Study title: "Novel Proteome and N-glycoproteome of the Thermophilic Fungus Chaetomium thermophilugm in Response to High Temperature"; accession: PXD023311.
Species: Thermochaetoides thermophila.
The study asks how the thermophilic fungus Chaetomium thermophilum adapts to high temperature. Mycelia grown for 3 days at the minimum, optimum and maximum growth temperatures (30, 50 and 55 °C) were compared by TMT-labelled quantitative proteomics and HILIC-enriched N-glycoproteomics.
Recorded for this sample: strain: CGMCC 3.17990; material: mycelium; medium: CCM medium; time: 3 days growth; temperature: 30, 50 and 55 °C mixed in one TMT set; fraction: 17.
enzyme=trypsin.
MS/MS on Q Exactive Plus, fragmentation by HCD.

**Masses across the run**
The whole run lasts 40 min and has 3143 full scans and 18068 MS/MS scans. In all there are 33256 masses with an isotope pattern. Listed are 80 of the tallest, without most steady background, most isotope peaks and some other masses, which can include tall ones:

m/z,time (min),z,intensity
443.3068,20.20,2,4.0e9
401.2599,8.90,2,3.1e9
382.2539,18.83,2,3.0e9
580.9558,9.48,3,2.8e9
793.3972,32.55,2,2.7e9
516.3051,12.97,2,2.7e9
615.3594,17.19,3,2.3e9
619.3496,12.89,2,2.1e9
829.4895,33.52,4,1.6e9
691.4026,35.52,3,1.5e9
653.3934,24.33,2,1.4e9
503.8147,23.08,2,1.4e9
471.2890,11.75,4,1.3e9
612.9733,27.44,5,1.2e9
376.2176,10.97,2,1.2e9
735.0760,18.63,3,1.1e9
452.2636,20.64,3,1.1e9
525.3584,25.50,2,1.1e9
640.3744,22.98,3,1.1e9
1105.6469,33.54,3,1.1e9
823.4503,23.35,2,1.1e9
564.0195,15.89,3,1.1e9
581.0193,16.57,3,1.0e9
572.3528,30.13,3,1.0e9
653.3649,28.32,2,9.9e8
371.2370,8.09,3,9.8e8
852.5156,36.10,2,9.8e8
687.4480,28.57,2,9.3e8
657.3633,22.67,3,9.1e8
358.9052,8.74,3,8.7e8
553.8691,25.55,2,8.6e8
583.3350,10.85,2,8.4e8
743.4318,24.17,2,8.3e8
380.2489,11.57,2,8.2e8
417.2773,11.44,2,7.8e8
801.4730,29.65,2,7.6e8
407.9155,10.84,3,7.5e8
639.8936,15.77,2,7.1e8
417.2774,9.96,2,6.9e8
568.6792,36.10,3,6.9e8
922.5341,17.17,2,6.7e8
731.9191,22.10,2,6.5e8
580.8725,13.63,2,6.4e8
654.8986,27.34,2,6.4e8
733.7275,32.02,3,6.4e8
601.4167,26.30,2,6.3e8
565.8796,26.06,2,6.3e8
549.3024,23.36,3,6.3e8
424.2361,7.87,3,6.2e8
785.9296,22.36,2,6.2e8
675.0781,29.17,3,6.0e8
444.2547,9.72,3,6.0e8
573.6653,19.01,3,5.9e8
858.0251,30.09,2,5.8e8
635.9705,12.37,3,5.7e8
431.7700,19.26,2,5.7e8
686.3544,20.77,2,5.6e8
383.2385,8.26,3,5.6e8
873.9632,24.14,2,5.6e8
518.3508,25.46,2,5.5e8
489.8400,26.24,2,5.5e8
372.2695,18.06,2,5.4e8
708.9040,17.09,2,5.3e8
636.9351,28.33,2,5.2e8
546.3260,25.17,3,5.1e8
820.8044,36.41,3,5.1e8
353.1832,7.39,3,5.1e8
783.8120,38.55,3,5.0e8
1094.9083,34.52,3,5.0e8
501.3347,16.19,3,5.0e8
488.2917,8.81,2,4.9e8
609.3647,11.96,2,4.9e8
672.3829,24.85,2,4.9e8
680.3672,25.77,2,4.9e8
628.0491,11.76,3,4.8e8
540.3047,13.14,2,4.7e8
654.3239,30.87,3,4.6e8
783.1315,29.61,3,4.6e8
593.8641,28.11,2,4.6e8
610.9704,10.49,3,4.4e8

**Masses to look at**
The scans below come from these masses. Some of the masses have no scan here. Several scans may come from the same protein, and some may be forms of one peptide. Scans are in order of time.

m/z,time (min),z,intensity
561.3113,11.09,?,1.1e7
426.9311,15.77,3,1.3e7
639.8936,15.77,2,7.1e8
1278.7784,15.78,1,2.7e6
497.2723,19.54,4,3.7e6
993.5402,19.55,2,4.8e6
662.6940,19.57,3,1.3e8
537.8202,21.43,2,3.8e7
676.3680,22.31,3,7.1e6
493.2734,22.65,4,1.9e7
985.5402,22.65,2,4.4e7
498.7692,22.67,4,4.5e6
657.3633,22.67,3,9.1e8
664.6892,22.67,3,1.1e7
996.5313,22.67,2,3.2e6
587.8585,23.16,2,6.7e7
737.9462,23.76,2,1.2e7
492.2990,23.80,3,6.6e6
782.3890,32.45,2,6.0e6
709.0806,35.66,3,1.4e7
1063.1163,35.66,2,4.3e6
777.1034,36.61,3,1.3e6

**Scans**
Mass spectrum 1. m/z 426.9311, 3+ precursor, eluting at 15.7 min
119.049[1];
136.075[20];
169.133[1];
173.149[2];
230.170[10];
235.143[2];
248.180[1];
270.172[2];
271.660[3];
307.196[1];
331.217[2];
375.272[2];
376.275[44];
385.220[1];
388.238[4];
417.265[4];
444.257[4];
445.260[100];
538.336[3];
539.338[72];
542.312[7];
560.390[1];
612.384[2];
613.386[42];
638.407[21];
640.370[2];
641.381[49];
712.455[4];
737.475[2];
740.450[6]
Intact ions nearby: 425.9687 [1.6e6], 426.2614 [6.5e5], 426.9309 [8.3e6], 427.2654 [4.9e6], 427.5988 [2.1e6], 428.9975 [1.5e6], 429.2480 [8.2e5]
Top candidate: [+229.1629]-TGGPVVYK[+229.1629], 99%
What each peak is: 445.26 = b3 | 539.34 = y2 | 641.38 = b5 | 376.28 = y1 | 613.39 = a5 | 638.41 = y3 | 136.08 = immonium Y | 230.17 = cleaved tag | 542.31 = b4 | 740.45 = b6 | 417.27 = a3 | 388.24 = b2 | 712.46 = a6 | 737.48 = y4 | 331.22 = b1 | 270.17 = y2++

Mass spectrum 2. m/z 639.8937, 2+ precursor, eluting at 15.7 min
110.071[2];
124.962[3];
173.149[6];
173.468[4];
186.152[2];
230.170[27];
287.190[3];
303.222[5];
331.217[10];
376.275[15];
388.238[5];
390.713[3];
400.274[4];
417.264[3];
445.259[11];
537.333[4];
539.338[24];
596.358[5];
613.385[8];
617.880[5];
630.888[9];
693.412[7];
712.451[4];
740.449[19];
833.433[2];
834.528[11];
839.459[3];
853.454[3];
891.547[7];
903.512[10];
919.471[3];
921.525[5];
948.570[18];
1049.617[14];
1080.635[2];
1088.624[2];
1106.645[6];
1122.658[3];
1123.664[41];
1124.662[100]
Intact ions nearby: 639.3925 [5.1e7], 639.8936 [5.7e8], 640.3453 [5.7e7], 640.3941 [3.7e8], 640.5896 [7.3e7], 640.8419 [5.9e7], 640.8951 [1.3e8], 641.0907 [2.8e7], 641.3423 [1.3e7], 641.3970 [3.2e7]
The same neutral mass as scan 1, at another charge and at about the same time. Shared peaks include scan 1's b1, b2, b3, b6, y1 and y2.
Top candidate: [+229.1629]-TGGPVVYK[+229.1629], 99%
What each peak is: 230.17 = cleaved tag | 539.34 = y2 | 740.45 = b6 | 948.57 = y7 | 376.28 = y1 | 834.53 = y5 | 445.26 = b3 | 331.22 = b1 | 903.51 = b7 | 630.89 = parent-H2O++ | 891.55 = y6 | 388.24 = b2 | 303.22 = a1 | 712.45 = a6 | 417.26 = a3

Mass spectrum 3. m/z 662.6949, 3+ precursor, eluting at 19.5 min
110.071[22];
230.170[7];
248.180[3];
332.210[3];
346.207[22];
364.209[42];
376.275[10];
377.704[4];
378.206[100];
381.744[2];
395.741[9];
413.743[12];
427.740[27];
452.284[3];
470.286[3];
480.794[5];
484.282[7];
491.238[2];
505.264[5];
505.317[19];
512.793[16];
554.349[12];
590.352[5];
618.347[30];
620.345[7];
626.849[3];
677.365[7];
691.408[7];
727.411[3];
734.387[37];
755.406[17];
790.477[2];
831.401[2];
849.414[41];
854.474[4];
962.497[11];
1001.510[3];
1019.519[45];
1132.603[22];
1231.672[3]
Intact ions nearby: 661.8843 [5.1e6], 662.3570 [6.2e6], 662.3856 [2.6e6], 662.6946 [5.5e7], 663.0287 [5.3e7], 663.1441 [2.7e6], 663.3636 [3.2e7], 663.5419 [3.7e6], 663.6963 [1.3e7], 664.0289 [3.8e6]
Top candidate: [+229.1629]-AM[+15.9949]GLHVIGIDGGDEK[+229.1629], 99%
What each peak is: 378.21 = b5++ | 1019.52 = y8 | 849.41 = y6 | 734.39 = y5 | 618.35 = b4 | 427.74 = b6++ | 1132.60 = y9 | 110.07 = immonium H | 505.32 = y2 | 755.41 = b5 | 512.79 = b8++ | 554.35 = b4-CH4SO | 962.50 = y7 | 376.28 = y1 | 677.37 = y4 | 230.17 = cleaved tag | 691.41 = b5-CH4SO | 484.28 = b7++ | 620.35 = y3 | 590.35 = a4 | 505.26 = b3 | 854.47 = b6 | 1231.67 = y10 | 626.85 = b10++ | 1001.51 = y8-H2O | 727.41 = a5 | 790.48 = b6-CH4SO | 831.40 = y6-H2O

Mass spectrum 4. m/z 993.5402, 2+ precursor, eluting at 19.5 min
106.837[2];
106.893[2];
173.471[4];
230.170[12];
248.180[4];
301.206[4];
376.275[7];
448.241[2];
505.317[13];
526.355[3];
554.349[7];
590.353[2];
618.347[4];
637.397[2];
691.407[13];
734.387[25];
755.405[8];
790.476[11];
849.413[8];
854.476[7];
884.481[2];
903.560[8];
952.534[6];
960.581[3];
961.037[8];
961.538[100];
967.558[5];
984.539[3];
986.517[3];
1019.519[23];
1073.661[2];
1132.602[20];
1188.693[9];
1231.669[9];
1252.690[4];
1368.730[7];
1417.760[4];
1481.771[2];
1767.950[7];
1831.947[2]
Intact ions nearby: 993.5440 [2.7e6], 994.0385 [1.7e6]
Same neutral mass as scan 3, at another charge and at about the same time. Recurring here: scan 3's b6, y1, y2, y5, y6, y8, y9 and y10.
Top candidate: [+229.1629]-AM[+15.9949]GLHVIGIDGGDEK[+229.1629], 99%
What each peak is: 961.54 = parent-CH4SO++ | 734.39 = y5 | 1019.52 = y8 | 1132.60 = y9 | 691.41 = b5-CH4SO | 505.32 = y2 | 230.17 = cleaved tag | 790.48 = b6-CH4SO | 1231.67 = y10 | 1188.69 = b10-CH4SO | 849.41 = y6 | 903.56 = b7-CH4SO | 755.41 = b5 | 1368.73 = y11 | 376.28 = y1 | 554.35 = b4-CH4SO | 854.48 = b6 | 967.56 = b7 | 1252.69 = b10 | 618.35 = b4 | 301.21 = b1 | 1417.76 = b13-CH4SO | 984.54 = parent-H2O++ | 960.58 = b8-CH4SO | 1073.66 = b9-CH4SO | 590.35 = a4 | 1481.77 = b13 | 448.24 = b2

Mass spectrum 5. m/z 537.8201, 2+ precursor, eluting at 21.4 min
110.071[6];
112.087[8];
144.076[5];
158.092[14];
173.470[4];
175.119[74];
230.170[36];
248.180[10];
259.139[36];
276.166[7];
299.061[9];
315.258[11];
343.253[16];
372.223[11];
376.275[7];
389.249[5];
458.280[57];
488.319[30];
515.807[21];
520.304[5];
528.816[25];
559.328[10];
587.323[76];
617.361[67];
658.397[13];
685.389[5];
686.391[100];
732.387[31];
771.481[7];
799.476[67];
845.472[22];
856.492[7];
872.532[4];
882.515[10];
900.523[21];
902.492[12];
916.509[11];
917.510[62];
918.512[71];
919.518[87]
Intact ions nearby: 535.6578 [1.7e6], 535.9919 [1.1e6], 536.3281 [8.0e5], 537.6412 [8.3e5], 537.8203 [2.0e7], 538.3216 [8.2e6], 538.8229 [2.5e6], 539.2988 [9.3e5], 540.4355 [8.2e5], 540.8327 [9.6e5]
Top candidate: [+229.1629]-LDEVLTR, 99%
What each peak is: 686.39 = b4 | 587.32 = b3 | 175.12 = y1 | 617.36 = y5 | 799.48 = b5 | 458.28 = b2 | 230.17 = cleaved tag | 259.14 = y2-NH3 | 732.39 = y6 | 488.32 = y4 | 528.82 = parent-H2O++ | 900.52 = b6 | 343.25 = b1 | 158.09 = y1-NH3 | 658.40 = a4 | 372.22 = y3-NH3 | 315.26 = a1 | 882.52 = b6-H2O | 559.33 = a3 | 112.09 = immonium R-NH3 | 771.48 = a5 | 276.17 = y2 | 389.25 = y3 | 872.53 = a6

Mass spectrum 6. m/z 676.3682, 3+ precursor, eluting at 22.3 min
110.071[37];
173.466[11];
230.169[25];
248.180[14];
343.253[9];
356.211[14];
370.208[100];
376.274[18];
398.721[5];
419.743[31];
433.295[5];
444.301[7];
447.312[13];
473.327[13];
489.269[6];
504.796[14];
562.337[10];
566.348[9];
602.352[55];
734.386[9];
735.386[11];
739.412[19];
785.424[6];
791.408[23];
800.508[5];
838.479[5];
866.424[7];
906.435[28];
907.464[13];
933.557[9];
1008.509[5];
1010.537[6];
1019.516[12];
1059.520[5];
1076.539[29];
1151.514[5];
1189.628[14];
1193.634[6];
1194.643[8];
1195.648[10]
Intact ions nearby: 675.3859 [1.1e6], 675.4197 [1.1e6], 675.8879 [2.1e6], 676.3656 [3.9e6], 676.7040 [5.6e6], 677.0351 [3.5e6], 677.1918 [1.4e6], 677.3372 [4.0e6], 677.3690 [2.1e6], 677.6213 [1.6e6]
Top candidate: [+229.1629]-AMGLHVIGIDGGDE[+57.0215]K[+229.1629], 75%
What each peak is: 370.21 = b5++ | 602.35 = b4 | 110.07 = immonium H | 419.74 = b6++ | 1076.54 = y8 | 906.44 = y6 | 230.17 = cleaved tag | 791.41 = y5 | 739.41 = b5 | 376.27 = y1 | 1189.63 = y9 | 504.80 = b8++ | 1019.52 = y7 | 562.34 = y2 | 734.39 = y4 | 933.56 = b7-H2O | 489.27 = b3 | 838.48 = b6 | 1059.52 = y8-NH3

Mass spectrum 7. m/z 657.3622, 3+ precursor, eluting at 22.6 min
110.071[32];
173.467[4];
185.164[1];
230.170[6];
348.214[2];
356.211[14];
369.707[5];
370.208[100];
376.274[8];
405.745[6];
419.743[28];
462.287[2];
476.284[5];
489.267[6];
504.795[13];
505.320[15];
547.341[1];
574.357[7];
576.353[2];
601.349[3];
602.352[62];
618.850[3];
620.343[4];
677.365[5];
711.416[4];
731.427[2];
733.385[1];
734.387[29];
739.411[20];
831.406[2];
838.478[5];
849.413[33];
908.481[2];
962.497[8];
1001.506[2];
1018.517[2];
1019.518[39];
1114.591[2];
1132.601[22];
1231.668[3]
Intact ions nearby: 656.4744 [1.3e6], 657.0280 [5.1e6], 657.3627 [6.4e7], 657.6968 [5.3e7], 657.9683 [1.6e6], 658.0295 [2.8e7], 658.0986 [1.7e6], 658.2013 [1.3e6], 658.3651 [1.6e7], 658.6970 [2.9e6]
Against scan 3, this peptide measures about 16.00 Da lighter. The peaks in common include scan 3's y3, y4, y5, y6, y7, y8, y9 and y10. Shifted by that mass, divided by the ion's charge: scan 3's b3 to 489.27, b4 to 602.35, b5 to 739.41, b5++ to 370.21, b6 to 838.48.
Top candidate: [+229.1629]-AMGLHVIGIDGGDEK[+229.1629], 99%
What each peak is: 370.21 = b5++ | 602.35 = b4 | 1019.52 = y8 | 849.41 = y6 | 110.07 = immonium H | 734.39 = y5 | 419.74 = b6++ | 1132.60 = y9 | 739.41 = b5 | 505.32 = y2 | 504.80 = b8++ | 962.50 = y7 | 376.27 = y1 | 574.36 = a4 | 489.27 = b3 | 230.17 = cleaved tag | 677.37 = y4 | 838.48 = b6 | 476.28 = b7++ | 711.42 = a5 | 620.34 = y3 | 618.85 = b10++ | 1231.67 = y10 | 1001.51 = y8-H2O | 1114.59 = y9-H2O | 831.41 = y6-H2O | 733.39 = b13++

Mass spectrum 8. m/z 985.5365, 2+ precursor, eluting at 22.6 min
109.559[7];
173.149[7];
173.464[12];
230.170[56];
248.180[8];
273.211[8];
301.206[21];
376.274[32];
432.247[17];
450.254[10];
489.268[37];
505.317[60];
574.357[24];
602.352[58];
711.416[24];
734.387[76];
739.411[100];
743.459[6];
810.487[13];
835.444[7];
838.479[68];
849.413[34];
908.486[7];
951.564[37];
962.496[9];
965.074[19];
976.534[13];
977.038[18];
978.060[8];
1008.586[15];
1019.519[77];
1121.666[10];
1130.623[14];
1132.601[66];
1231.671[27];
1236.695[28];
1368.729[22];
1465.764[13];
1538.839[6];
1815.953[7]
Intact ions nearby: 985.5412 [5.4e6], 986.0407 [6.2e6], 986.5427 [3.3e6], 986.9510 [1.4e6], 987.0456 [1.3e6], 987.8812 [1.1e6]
The same neutral mass as scan 7, at another charge and at about the same time. Shared peaks include that scan's y1, y2, y5, y6, y7, y8, y9 and y10.
Top candidate: [+229.1629]-AMGLHVIGIDGGDEK[+229.1629], 99%
What each peak is: 739.41 = b5 | 1019.52 = y8 | 734.39 = y5 | 838.48 = b6 | 1132.60 = y9 | 505.32 = y2 | 602.35 = b4 | 230.17 = cleaved tag | 489.27 = b3 | 951.56 = b7 | 849.41 = y6 | 376.27 = y1 | 1236.70 = b10 | 1231.67 = y10 | 711.42 = a5 | 574.36 = a4 | 1368.73 = y11 | 301.21 = b1 | 977.04 = parent-H2O++ 13C | 432.25 = b2 | 1008.59 = b8 | 976.53 = parent-H2O++ | 810.49 = a6 | 1465.76 = b13 | 1121.67 = b9 | 962.50 = y7 | 273.21 = a1 | 835.44 = y14++ | 1538.84 = y13

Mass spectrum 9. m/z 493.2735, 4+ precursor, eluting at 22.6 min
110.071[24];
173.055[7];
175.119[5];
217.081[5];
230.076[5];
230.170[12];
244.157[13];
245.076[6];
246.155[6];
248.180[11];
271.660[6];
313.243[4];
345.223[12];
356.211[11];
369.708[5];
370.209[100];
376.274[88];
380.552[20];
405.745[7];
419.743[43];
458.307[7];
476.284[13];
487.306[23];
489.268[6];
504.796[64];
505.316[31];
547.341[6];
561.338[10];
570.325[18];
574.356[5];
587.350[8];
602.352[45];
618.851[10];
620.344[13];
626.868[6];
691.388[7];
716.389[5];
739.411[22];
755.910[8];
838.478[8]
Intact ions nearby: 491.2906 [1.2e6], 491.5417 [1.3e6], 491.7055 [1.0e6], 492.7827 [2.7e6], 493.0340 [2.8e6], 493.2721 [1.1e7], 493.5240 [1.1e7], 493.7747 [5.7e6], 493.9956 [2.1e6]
The same neutral mass as scan 7, in a different charge state and at about the same time. Recurring here: that scan's b6, b6++, b7++, b8++, b10++, y1, y2 and y3.
Top candidate: [+229.1629]-AMGLHVIGIDGGDEK[+229.1629], 99%
What each peak is: 370.21 = b5++ | 376.27 = y1 | 504.80 = b8++ | 602.35 = b4 | 419.74 = b6++ | 505.32 = y2 | 110.07 = immonium H | 487.31 = y2-H2O | 739.41 = b5 | 476.28 = b7++ | 244.16 = y2-H2O++ | 620.34 = y3 | 230.17 = cleaved tag | 561.34 = b9++ | 618.85 = b10++ | 838.48 = b6 | 173.06 = internal-DG | 245.08 = internal-DE | 489.27 = b3 | 230.08 = internal-DGG | 217.08 = internal-DE-CO | 574.36 = a4

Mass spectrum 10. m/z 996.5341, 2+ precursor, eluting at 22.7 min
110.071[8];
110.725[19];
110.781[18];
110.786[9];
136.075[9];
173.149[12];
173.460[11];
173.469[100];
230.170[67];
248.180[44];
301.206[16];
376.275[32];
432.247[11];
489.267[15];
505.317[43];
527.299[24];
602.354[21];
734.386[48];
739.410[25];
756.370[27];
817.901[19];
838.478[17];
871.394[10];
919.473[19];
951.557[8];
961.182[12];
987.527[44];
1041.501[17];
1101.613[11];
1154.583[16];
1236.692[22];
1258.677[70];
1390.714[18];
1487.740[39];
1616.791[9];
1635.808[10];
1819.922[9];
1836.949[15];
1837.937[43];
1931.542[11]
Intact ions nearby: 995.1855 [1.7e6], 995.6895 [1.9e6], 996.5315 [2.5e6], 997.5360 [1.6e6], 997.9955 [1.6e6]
Compared with scan 9, the neutral mass is about 21.99 Da heavier. Recurring here: scan 9's b3, b4, b5, b6, y1 and y2.
Top candidate: [+229.1629]-AMGLHVIGIDGGDEK[+229.1629] with a sodium ion in place of a proton (+21.982 Da) (unlocalised), 90%
What each peak is: 1258.68 = b10 | 230.17 = cleaved tag | 734.39 = y5 | 987.53 = parent-H2O++ | 505.32 = y2 | 1487.74 = b13 | 376.28 = y1 | 739.41 = b5 | 602.35 = b4 | 1390.71 = y11 | 1041.50 = y8 | 838.48 = b6 | 301.21 = b1 | 1154.58 = y9 | 489.27 = b3 | 432.25 = b2 | 871.39 = y6 | 1616.79 = b14 | 951.56 = b7 | 110.07 = immonium H

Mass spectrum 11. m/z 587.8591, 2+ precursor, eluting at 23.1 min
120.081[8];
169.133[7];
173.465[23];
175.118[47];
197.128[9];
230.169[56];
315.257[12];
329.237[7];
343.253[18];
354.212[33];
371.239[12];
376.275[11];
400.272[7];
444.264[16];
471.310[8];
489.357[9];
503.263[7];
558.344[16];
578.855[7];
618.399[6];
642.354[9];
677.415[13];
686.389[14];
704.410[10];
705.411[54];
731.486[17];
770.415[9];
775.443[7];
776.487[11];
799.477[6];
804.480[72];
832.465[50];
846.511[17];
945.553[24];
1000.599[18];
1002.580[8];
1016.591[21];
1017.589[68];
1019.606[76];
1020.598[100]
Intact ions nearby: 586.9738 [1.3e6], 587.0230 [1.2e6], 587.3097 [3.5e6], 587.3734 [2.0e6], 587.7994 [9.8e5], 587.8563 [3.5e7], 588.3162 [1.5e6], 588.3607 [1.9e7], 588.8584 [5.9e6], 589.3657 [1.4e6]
Top candidate: [+229.1629]-LGASFVPVR, 99%
What each peak is: 804.48 = b6 | 230.17 = cleaved tag | 705.41 = b5 | 832.47 = y8 | 175.12 = y1 | 354.21 = y3-NH3 | 1000.60 = b8 | 343.25 = b1 | 558.34 = b4 | 677.42 = a5 | 315.26 = a1 | 371.24 = y3 | 776.49 = a6 | 704.41 = y6 | 197.13 = internal-VP | 120.08 = immonium F | 471.31 = b3 | 169.13 = internal-VP-CO | 400.27 = b2 | 578.86 = parent-H2O++ | 775.44 = y7

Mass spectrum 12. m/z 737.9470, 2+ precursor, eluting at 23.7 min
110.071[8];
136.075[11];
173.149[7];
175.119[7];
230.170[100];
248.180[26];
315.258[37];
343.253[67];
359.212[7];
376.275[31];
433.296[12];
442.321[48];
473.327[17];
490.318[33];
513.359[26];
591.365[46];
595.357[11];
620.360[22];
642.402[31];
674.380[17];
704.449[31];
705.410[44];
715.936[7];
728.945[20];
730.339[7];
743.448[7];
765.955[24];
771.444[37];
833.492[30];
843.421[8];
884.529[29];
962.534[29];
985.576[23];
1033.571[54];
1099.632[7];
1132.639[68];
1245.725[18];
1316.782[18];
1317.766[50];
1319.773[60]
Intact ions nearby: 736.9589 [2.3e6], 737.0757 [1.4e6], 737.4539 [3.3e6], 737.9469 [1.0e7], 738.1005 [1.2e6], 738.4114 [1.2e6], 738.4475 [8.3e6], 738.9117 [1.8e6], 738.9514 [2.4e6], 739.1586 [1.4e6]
Top candidate: [+229.1629]-IVAEELTGGK[+229.1629], 99%
What each peak is: 230.17 = cleaved tag | 1132.64 = y9 | 343.25 = b1 | 1033.57 = y8 | 442.32 = b2 | 591.37 = y4 | 771.44 = b5 | 315.26 = a1 | 490.32 = y3 | 376.28 = y1 | 642.40 = b4 | 704.45 = y5 | 833.49 = y6 | 962.53 = y7 | 884.53 = b6 | 513.36 = b3 | 985.58 = b7 | 728.95 = parent-H2O++ | 433.30 = y2 | 743.45 = a5

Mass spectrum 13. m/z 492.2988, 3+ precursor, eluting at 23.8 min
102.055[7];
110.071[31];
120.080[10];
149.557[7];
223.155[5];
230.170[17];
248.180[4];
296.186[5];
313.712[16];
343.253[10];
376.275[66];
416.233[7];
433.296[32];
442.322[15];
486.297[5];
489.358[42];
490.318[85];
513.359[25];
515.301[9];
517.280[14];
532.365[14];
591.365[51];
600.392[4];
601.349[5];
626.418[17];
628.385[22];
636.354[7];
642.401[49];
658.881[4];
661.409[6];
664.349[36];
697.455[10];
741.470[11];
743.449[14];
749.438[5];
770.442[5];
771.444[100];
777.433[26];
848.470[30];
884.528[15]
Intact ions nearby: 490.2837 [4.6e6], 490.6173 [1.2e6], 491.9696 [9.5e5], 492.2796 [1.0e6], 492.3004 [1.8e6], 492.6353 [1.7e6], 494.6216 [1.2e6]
Same neutral mass as scan 12, at another charge and at about the same time. Shared peaks include that scan's b3, b4, b5, b6, y1, y2, y3 and y4.
Top candidate: [+229.1629]-IVAEELTGGK[+229.1629], 99%
What each peak is: 771.44 = b5 | 490.32 = y3 | 376.28 = y1 | 591.37 = y4 | 642.40 = b4 | 433.30 = y2 | 513.36 = b3 | 230.17 = cleaved tag | 442.32 = b2 | 884.53 = b6 | 743.45 = a5 | 343.25 = b1 | 102.06 = immonium E | 486.30 = parent-H2O+++ | 296.19 = y4++

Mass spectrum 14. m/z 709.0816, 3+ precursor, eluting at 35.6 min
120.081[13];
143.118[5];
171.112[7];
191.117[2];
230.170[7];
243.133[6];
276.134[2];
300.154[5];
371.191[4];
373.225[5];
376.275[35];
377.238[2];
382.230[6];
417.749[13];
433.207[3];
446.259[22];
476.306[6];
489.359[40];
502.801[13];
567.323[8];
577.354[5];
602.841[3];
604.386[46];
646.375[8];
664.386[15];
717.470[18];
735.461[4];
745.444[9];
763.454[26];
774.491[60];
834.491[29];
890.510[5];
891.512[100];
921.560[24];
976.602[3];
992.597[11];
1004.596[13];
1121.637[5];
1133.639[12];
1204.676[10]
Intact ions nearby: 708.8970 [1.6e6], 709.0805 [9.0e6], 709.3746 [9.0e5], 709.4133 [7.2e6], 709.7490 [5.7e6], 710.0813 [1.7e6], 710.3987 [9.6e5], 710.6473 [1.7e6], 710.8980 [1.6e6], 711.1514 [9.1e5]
Top candidate: [+229.1629]-FVTSVAGLEAFGLDLK[+229.1629], 99%
What each peak is: 891.51 = b7 | 774.49 = y5 | 604.39 = y3 | 489.36 = y2 | 376.28 = y1 | 834.49 = b6 | 763.45 = b5 | 921.56 = y6 | 717.47 = y4 | 664.39 = b4 | 1004.60 = b8 | 120.08 = immonium F | 1133.64 = b9 | 992.60 = y7 | 1204.68 = b10 | 745.44 = b5-H2O | 646.38 = y10++ | 230.17 = cleaved tag | 171.11 = internal-VA | 476.31 = b2 | 243.13 = internal-LE | 143.12 = internal-VA-CO | 577.35 = b3 | 1121.64 = y8 | 300.15 = internal-GLE | 371.19 = internal-AGLE | 735.46 = a5 | 433.21 = internal-FGLD | 976.60 = a8 | 276.13 = internal-AFG | 377.24 = b1

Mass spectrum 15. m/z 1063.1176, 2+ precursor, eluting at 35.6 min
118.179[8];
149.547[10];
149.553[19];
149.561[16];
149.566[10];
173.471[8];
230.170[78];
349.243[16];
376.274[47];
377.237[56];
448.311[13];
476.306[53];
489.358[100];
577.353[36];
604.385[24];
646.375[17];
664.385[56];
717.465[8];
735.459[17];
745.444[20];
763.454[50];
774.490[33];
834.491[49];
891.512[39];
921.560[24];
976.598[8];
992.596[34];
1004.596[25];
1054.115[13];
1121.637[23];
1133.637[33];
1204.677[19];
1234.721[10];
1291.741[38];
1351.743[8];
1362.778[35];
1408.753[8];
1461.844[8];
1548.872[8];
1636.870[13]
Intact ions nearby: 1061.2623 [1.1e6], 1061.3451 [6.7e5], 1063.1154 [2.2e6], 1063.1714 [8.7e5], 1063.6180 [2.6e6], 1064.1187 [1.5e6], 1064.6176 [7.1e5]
The same neutral mass as scan 14, at another charge and at about the same time. Shared peaks include scan 14's y2, y3, y4, y5, y6, y7, y8 and y10++.
Top candidate: [+229.1629]-FVTSVAGLEAFGLDLK[+229.1629], 99%
What each peak is: 489.36 = y2 | 230.17 = cleaved tag | 664.39 = b4 | 377.24 = b1 | 476.31 = b2 | 763.45 = b5 | 834.49 = b6 | 376.27 = y1 | 891.51 = b7 | 1291.74 = y10 | 577.35 = b3 | 1362.78 = y11 | 992.60 = y7 | 774.49 = y5 | 1133.64 = b9 | 1004.60 = b8 | 604.39 = y3 | 921.56 = y6 | 1121.64 = y8 | 745.44 = b5-H2O | 1204.68 = b10 | 646.38 = y10++ | 735.46 = a5 | 349.24 = a1 | 1054.12 = parent-H2O++ | 1636.87 = b14 | 448.31 = a2 | 1234.72 = y9 | 717.47 = y4 | 1351.74 = b11 | 1548.87 = y13 | 976.60 = a8 | 1461.84 = y12 | 1408.75 = b12

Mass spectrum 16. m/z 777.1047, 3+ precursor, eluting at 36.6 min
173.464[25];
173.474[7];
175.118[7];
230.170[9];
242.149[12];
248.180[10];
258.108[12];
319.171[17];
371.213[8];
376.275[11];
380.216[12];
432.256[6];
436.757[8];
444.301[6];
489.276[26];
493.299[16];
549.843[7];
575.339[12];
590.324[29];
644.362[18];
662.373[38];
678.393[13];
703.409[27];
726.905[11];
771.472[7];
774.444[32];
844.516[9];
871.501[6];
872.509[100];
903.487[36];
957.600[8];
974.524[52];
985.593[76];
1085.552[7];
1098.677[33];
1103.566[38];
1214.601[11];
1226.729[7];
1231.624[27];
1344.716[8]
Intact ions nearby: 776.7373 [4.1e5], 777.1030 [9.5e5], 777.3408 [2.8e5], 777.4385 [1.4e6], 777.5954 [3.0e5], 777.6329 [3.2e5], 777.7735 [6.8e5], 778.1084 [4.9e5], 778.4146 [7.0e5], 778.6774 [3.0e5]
Top candidate: [+229.1629]-TLMSPLLLQEAEALTGIGSR, 99%
What each peak is: 872.51 = b6 | 985.59 = b7 | 974.52 = y10 | 662.37 = b4 | 1103.57 = y11 | 903.49 = y9 | 1098.68 = b8 | 774.44 = y8 | 590.32 = y6 | 1231.62 = y12 | 703.41 = y7 | 489.28 = y5 | 644.36 = b4-H2O | 319.17 = y3 | 258.11 = internal-QE | 575.34 = b3 | 242.15 = internal-LQ | 1214.60 = y12-NH3 | 844.52 = a6 | 230.17 = cleaved tag | 1344.72 = y13 | 957.60 = a7 | 1226.73 = b9 | 175.12 = y1 | 1085.55 = y11-H2O | 444.30 = b2 | 432.26 = y4

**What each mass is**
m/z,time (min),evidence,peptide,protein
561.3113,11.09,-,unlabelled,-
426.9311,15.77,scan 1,[+229.1629]-TGGPVVYK[+229.1629],alcohol dehydrogenase (G0RXX4)
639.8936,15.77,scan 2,[+229.1629]-TGGPVVYK[+229.1629],alcohol dehydrogenase (G0RXX4)
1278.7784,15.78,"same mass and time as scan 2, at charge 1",[+229.1629]-TGGPVVYK[+229.1629],alcohol dehydrogenase (G0RXX4)
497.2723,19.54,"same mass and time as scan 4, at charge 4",[+229.1629]-AM[+15.9949]GLHVIGIDGGDEK[+229.1629],alcohol dehydrogenase (G0RXX4)
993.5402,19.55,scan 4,[+229.1629]-AM[+15.9949]GLHVIGIDGGDEK[+229.1629],alcohol dehydrogenase (G0RXX4)
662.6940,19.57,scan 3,[+229.1629]-AM[+15.9949]GLHVIGIDGGDEK[+229.1629],alcohol dehydrogenase (G0RXX4)
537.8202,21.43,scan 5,[+229.1629]-LDEVLTR,Uncharacterized protein (G0SBX2)
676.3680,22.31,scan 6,[+229.1629]-AMGLHVIGIDGGDE[+57.0215]K[+229.1629] (uncertain),"alcohol dehydrogenase (G0RXX4), if the peptide is right"
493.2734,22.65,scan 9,[+229.1629]-AMGLHVIGIDGGDEK[+229.1629],alcohol dehydrogenase (G0RXX4)
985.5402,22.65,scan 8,[+229.1629]-AMGLHVIGIDGGDEK[+229.1629],alcohol dehydrogenase (G0RXX4)
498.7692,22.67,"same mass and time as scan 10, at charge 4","[+229.1629]-AMGLHVIGIDGGDEK[+229.1629] plus a sodium ion in place of a proton (+21.982 Da), site not determined",alcohol dehydrogenase (G0RXX4)
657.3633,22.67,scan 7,[+229.1629]-AMGLHVIGIDGGDEK[+229.1629],alcohol dehydrogenase (G0RXX4)
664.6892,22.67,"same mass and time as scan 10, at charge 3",[+229.1629]-AMGLHVIGIDGGDEK[+229.1629] with a sodium ion in place of a proton (+21.982 Da); the site is not settled,alcohol dehydrogenase (G0RXX4)
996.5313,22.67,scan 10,"[+229.1629]-AMGLHVIGIDGGDEK[+229.1629] plus a sodium ion in place of a proton (+21.982 Da), site not determined",alcohol dehydrogenase (G0RXX4)
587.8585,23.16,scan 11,[+229.1629]-LGASFVPVR,adenine phosphoribosyltransferase (G0SCX6)
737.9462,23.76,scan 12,[+229.1629]-IVAEELTGGK[+229.1629],Uncharacterized protein (G0SBX2)
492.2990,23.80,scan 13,[+229.1629]-IVAEELTGGK[+229.1629],Uncharacterized protein (G0SBX2)
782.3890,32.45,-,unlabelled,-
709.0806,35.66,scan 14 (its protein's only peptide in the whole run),[+229.1629]-FVTSVAGLEAFGLDLK[+229.1629],Translation machinery-associated protein 22 (G0RZK2) (rests on one peptide)
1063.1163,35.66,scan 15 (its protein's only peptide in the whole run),[+229.1629]-FVTSVAGLEAFGLDLK[+229.1629],Translation machinery-associated protein 22 (G0RZK2) (rests on one peptide)
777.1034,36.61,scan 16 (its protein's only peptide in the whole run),[+229.1629]-TLMSPLLLQEAEALTGIGSR,Methyltransferase domain-containing protein (G0SH32) (rests on one peptide)

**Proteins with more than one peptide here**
- Scans 1, 2, 3, 4, 7, 8, 9 and 10: 2 peptides of alcohol dehydrogenase (CTHT_0004620, G0RXX4, Chaetomium thermophilum). These scans cover residues 18-25 and 196-210 of its 353 residues. Scan 6 may belong here too.
- Scans 5, 12 and 13: 2 peptides of Uncharacterized protein (CTHT_0055110, G0SBX2, Chaetomium thermophilum). These scans cover residues 191-197 and 324-333 of its 334 residues.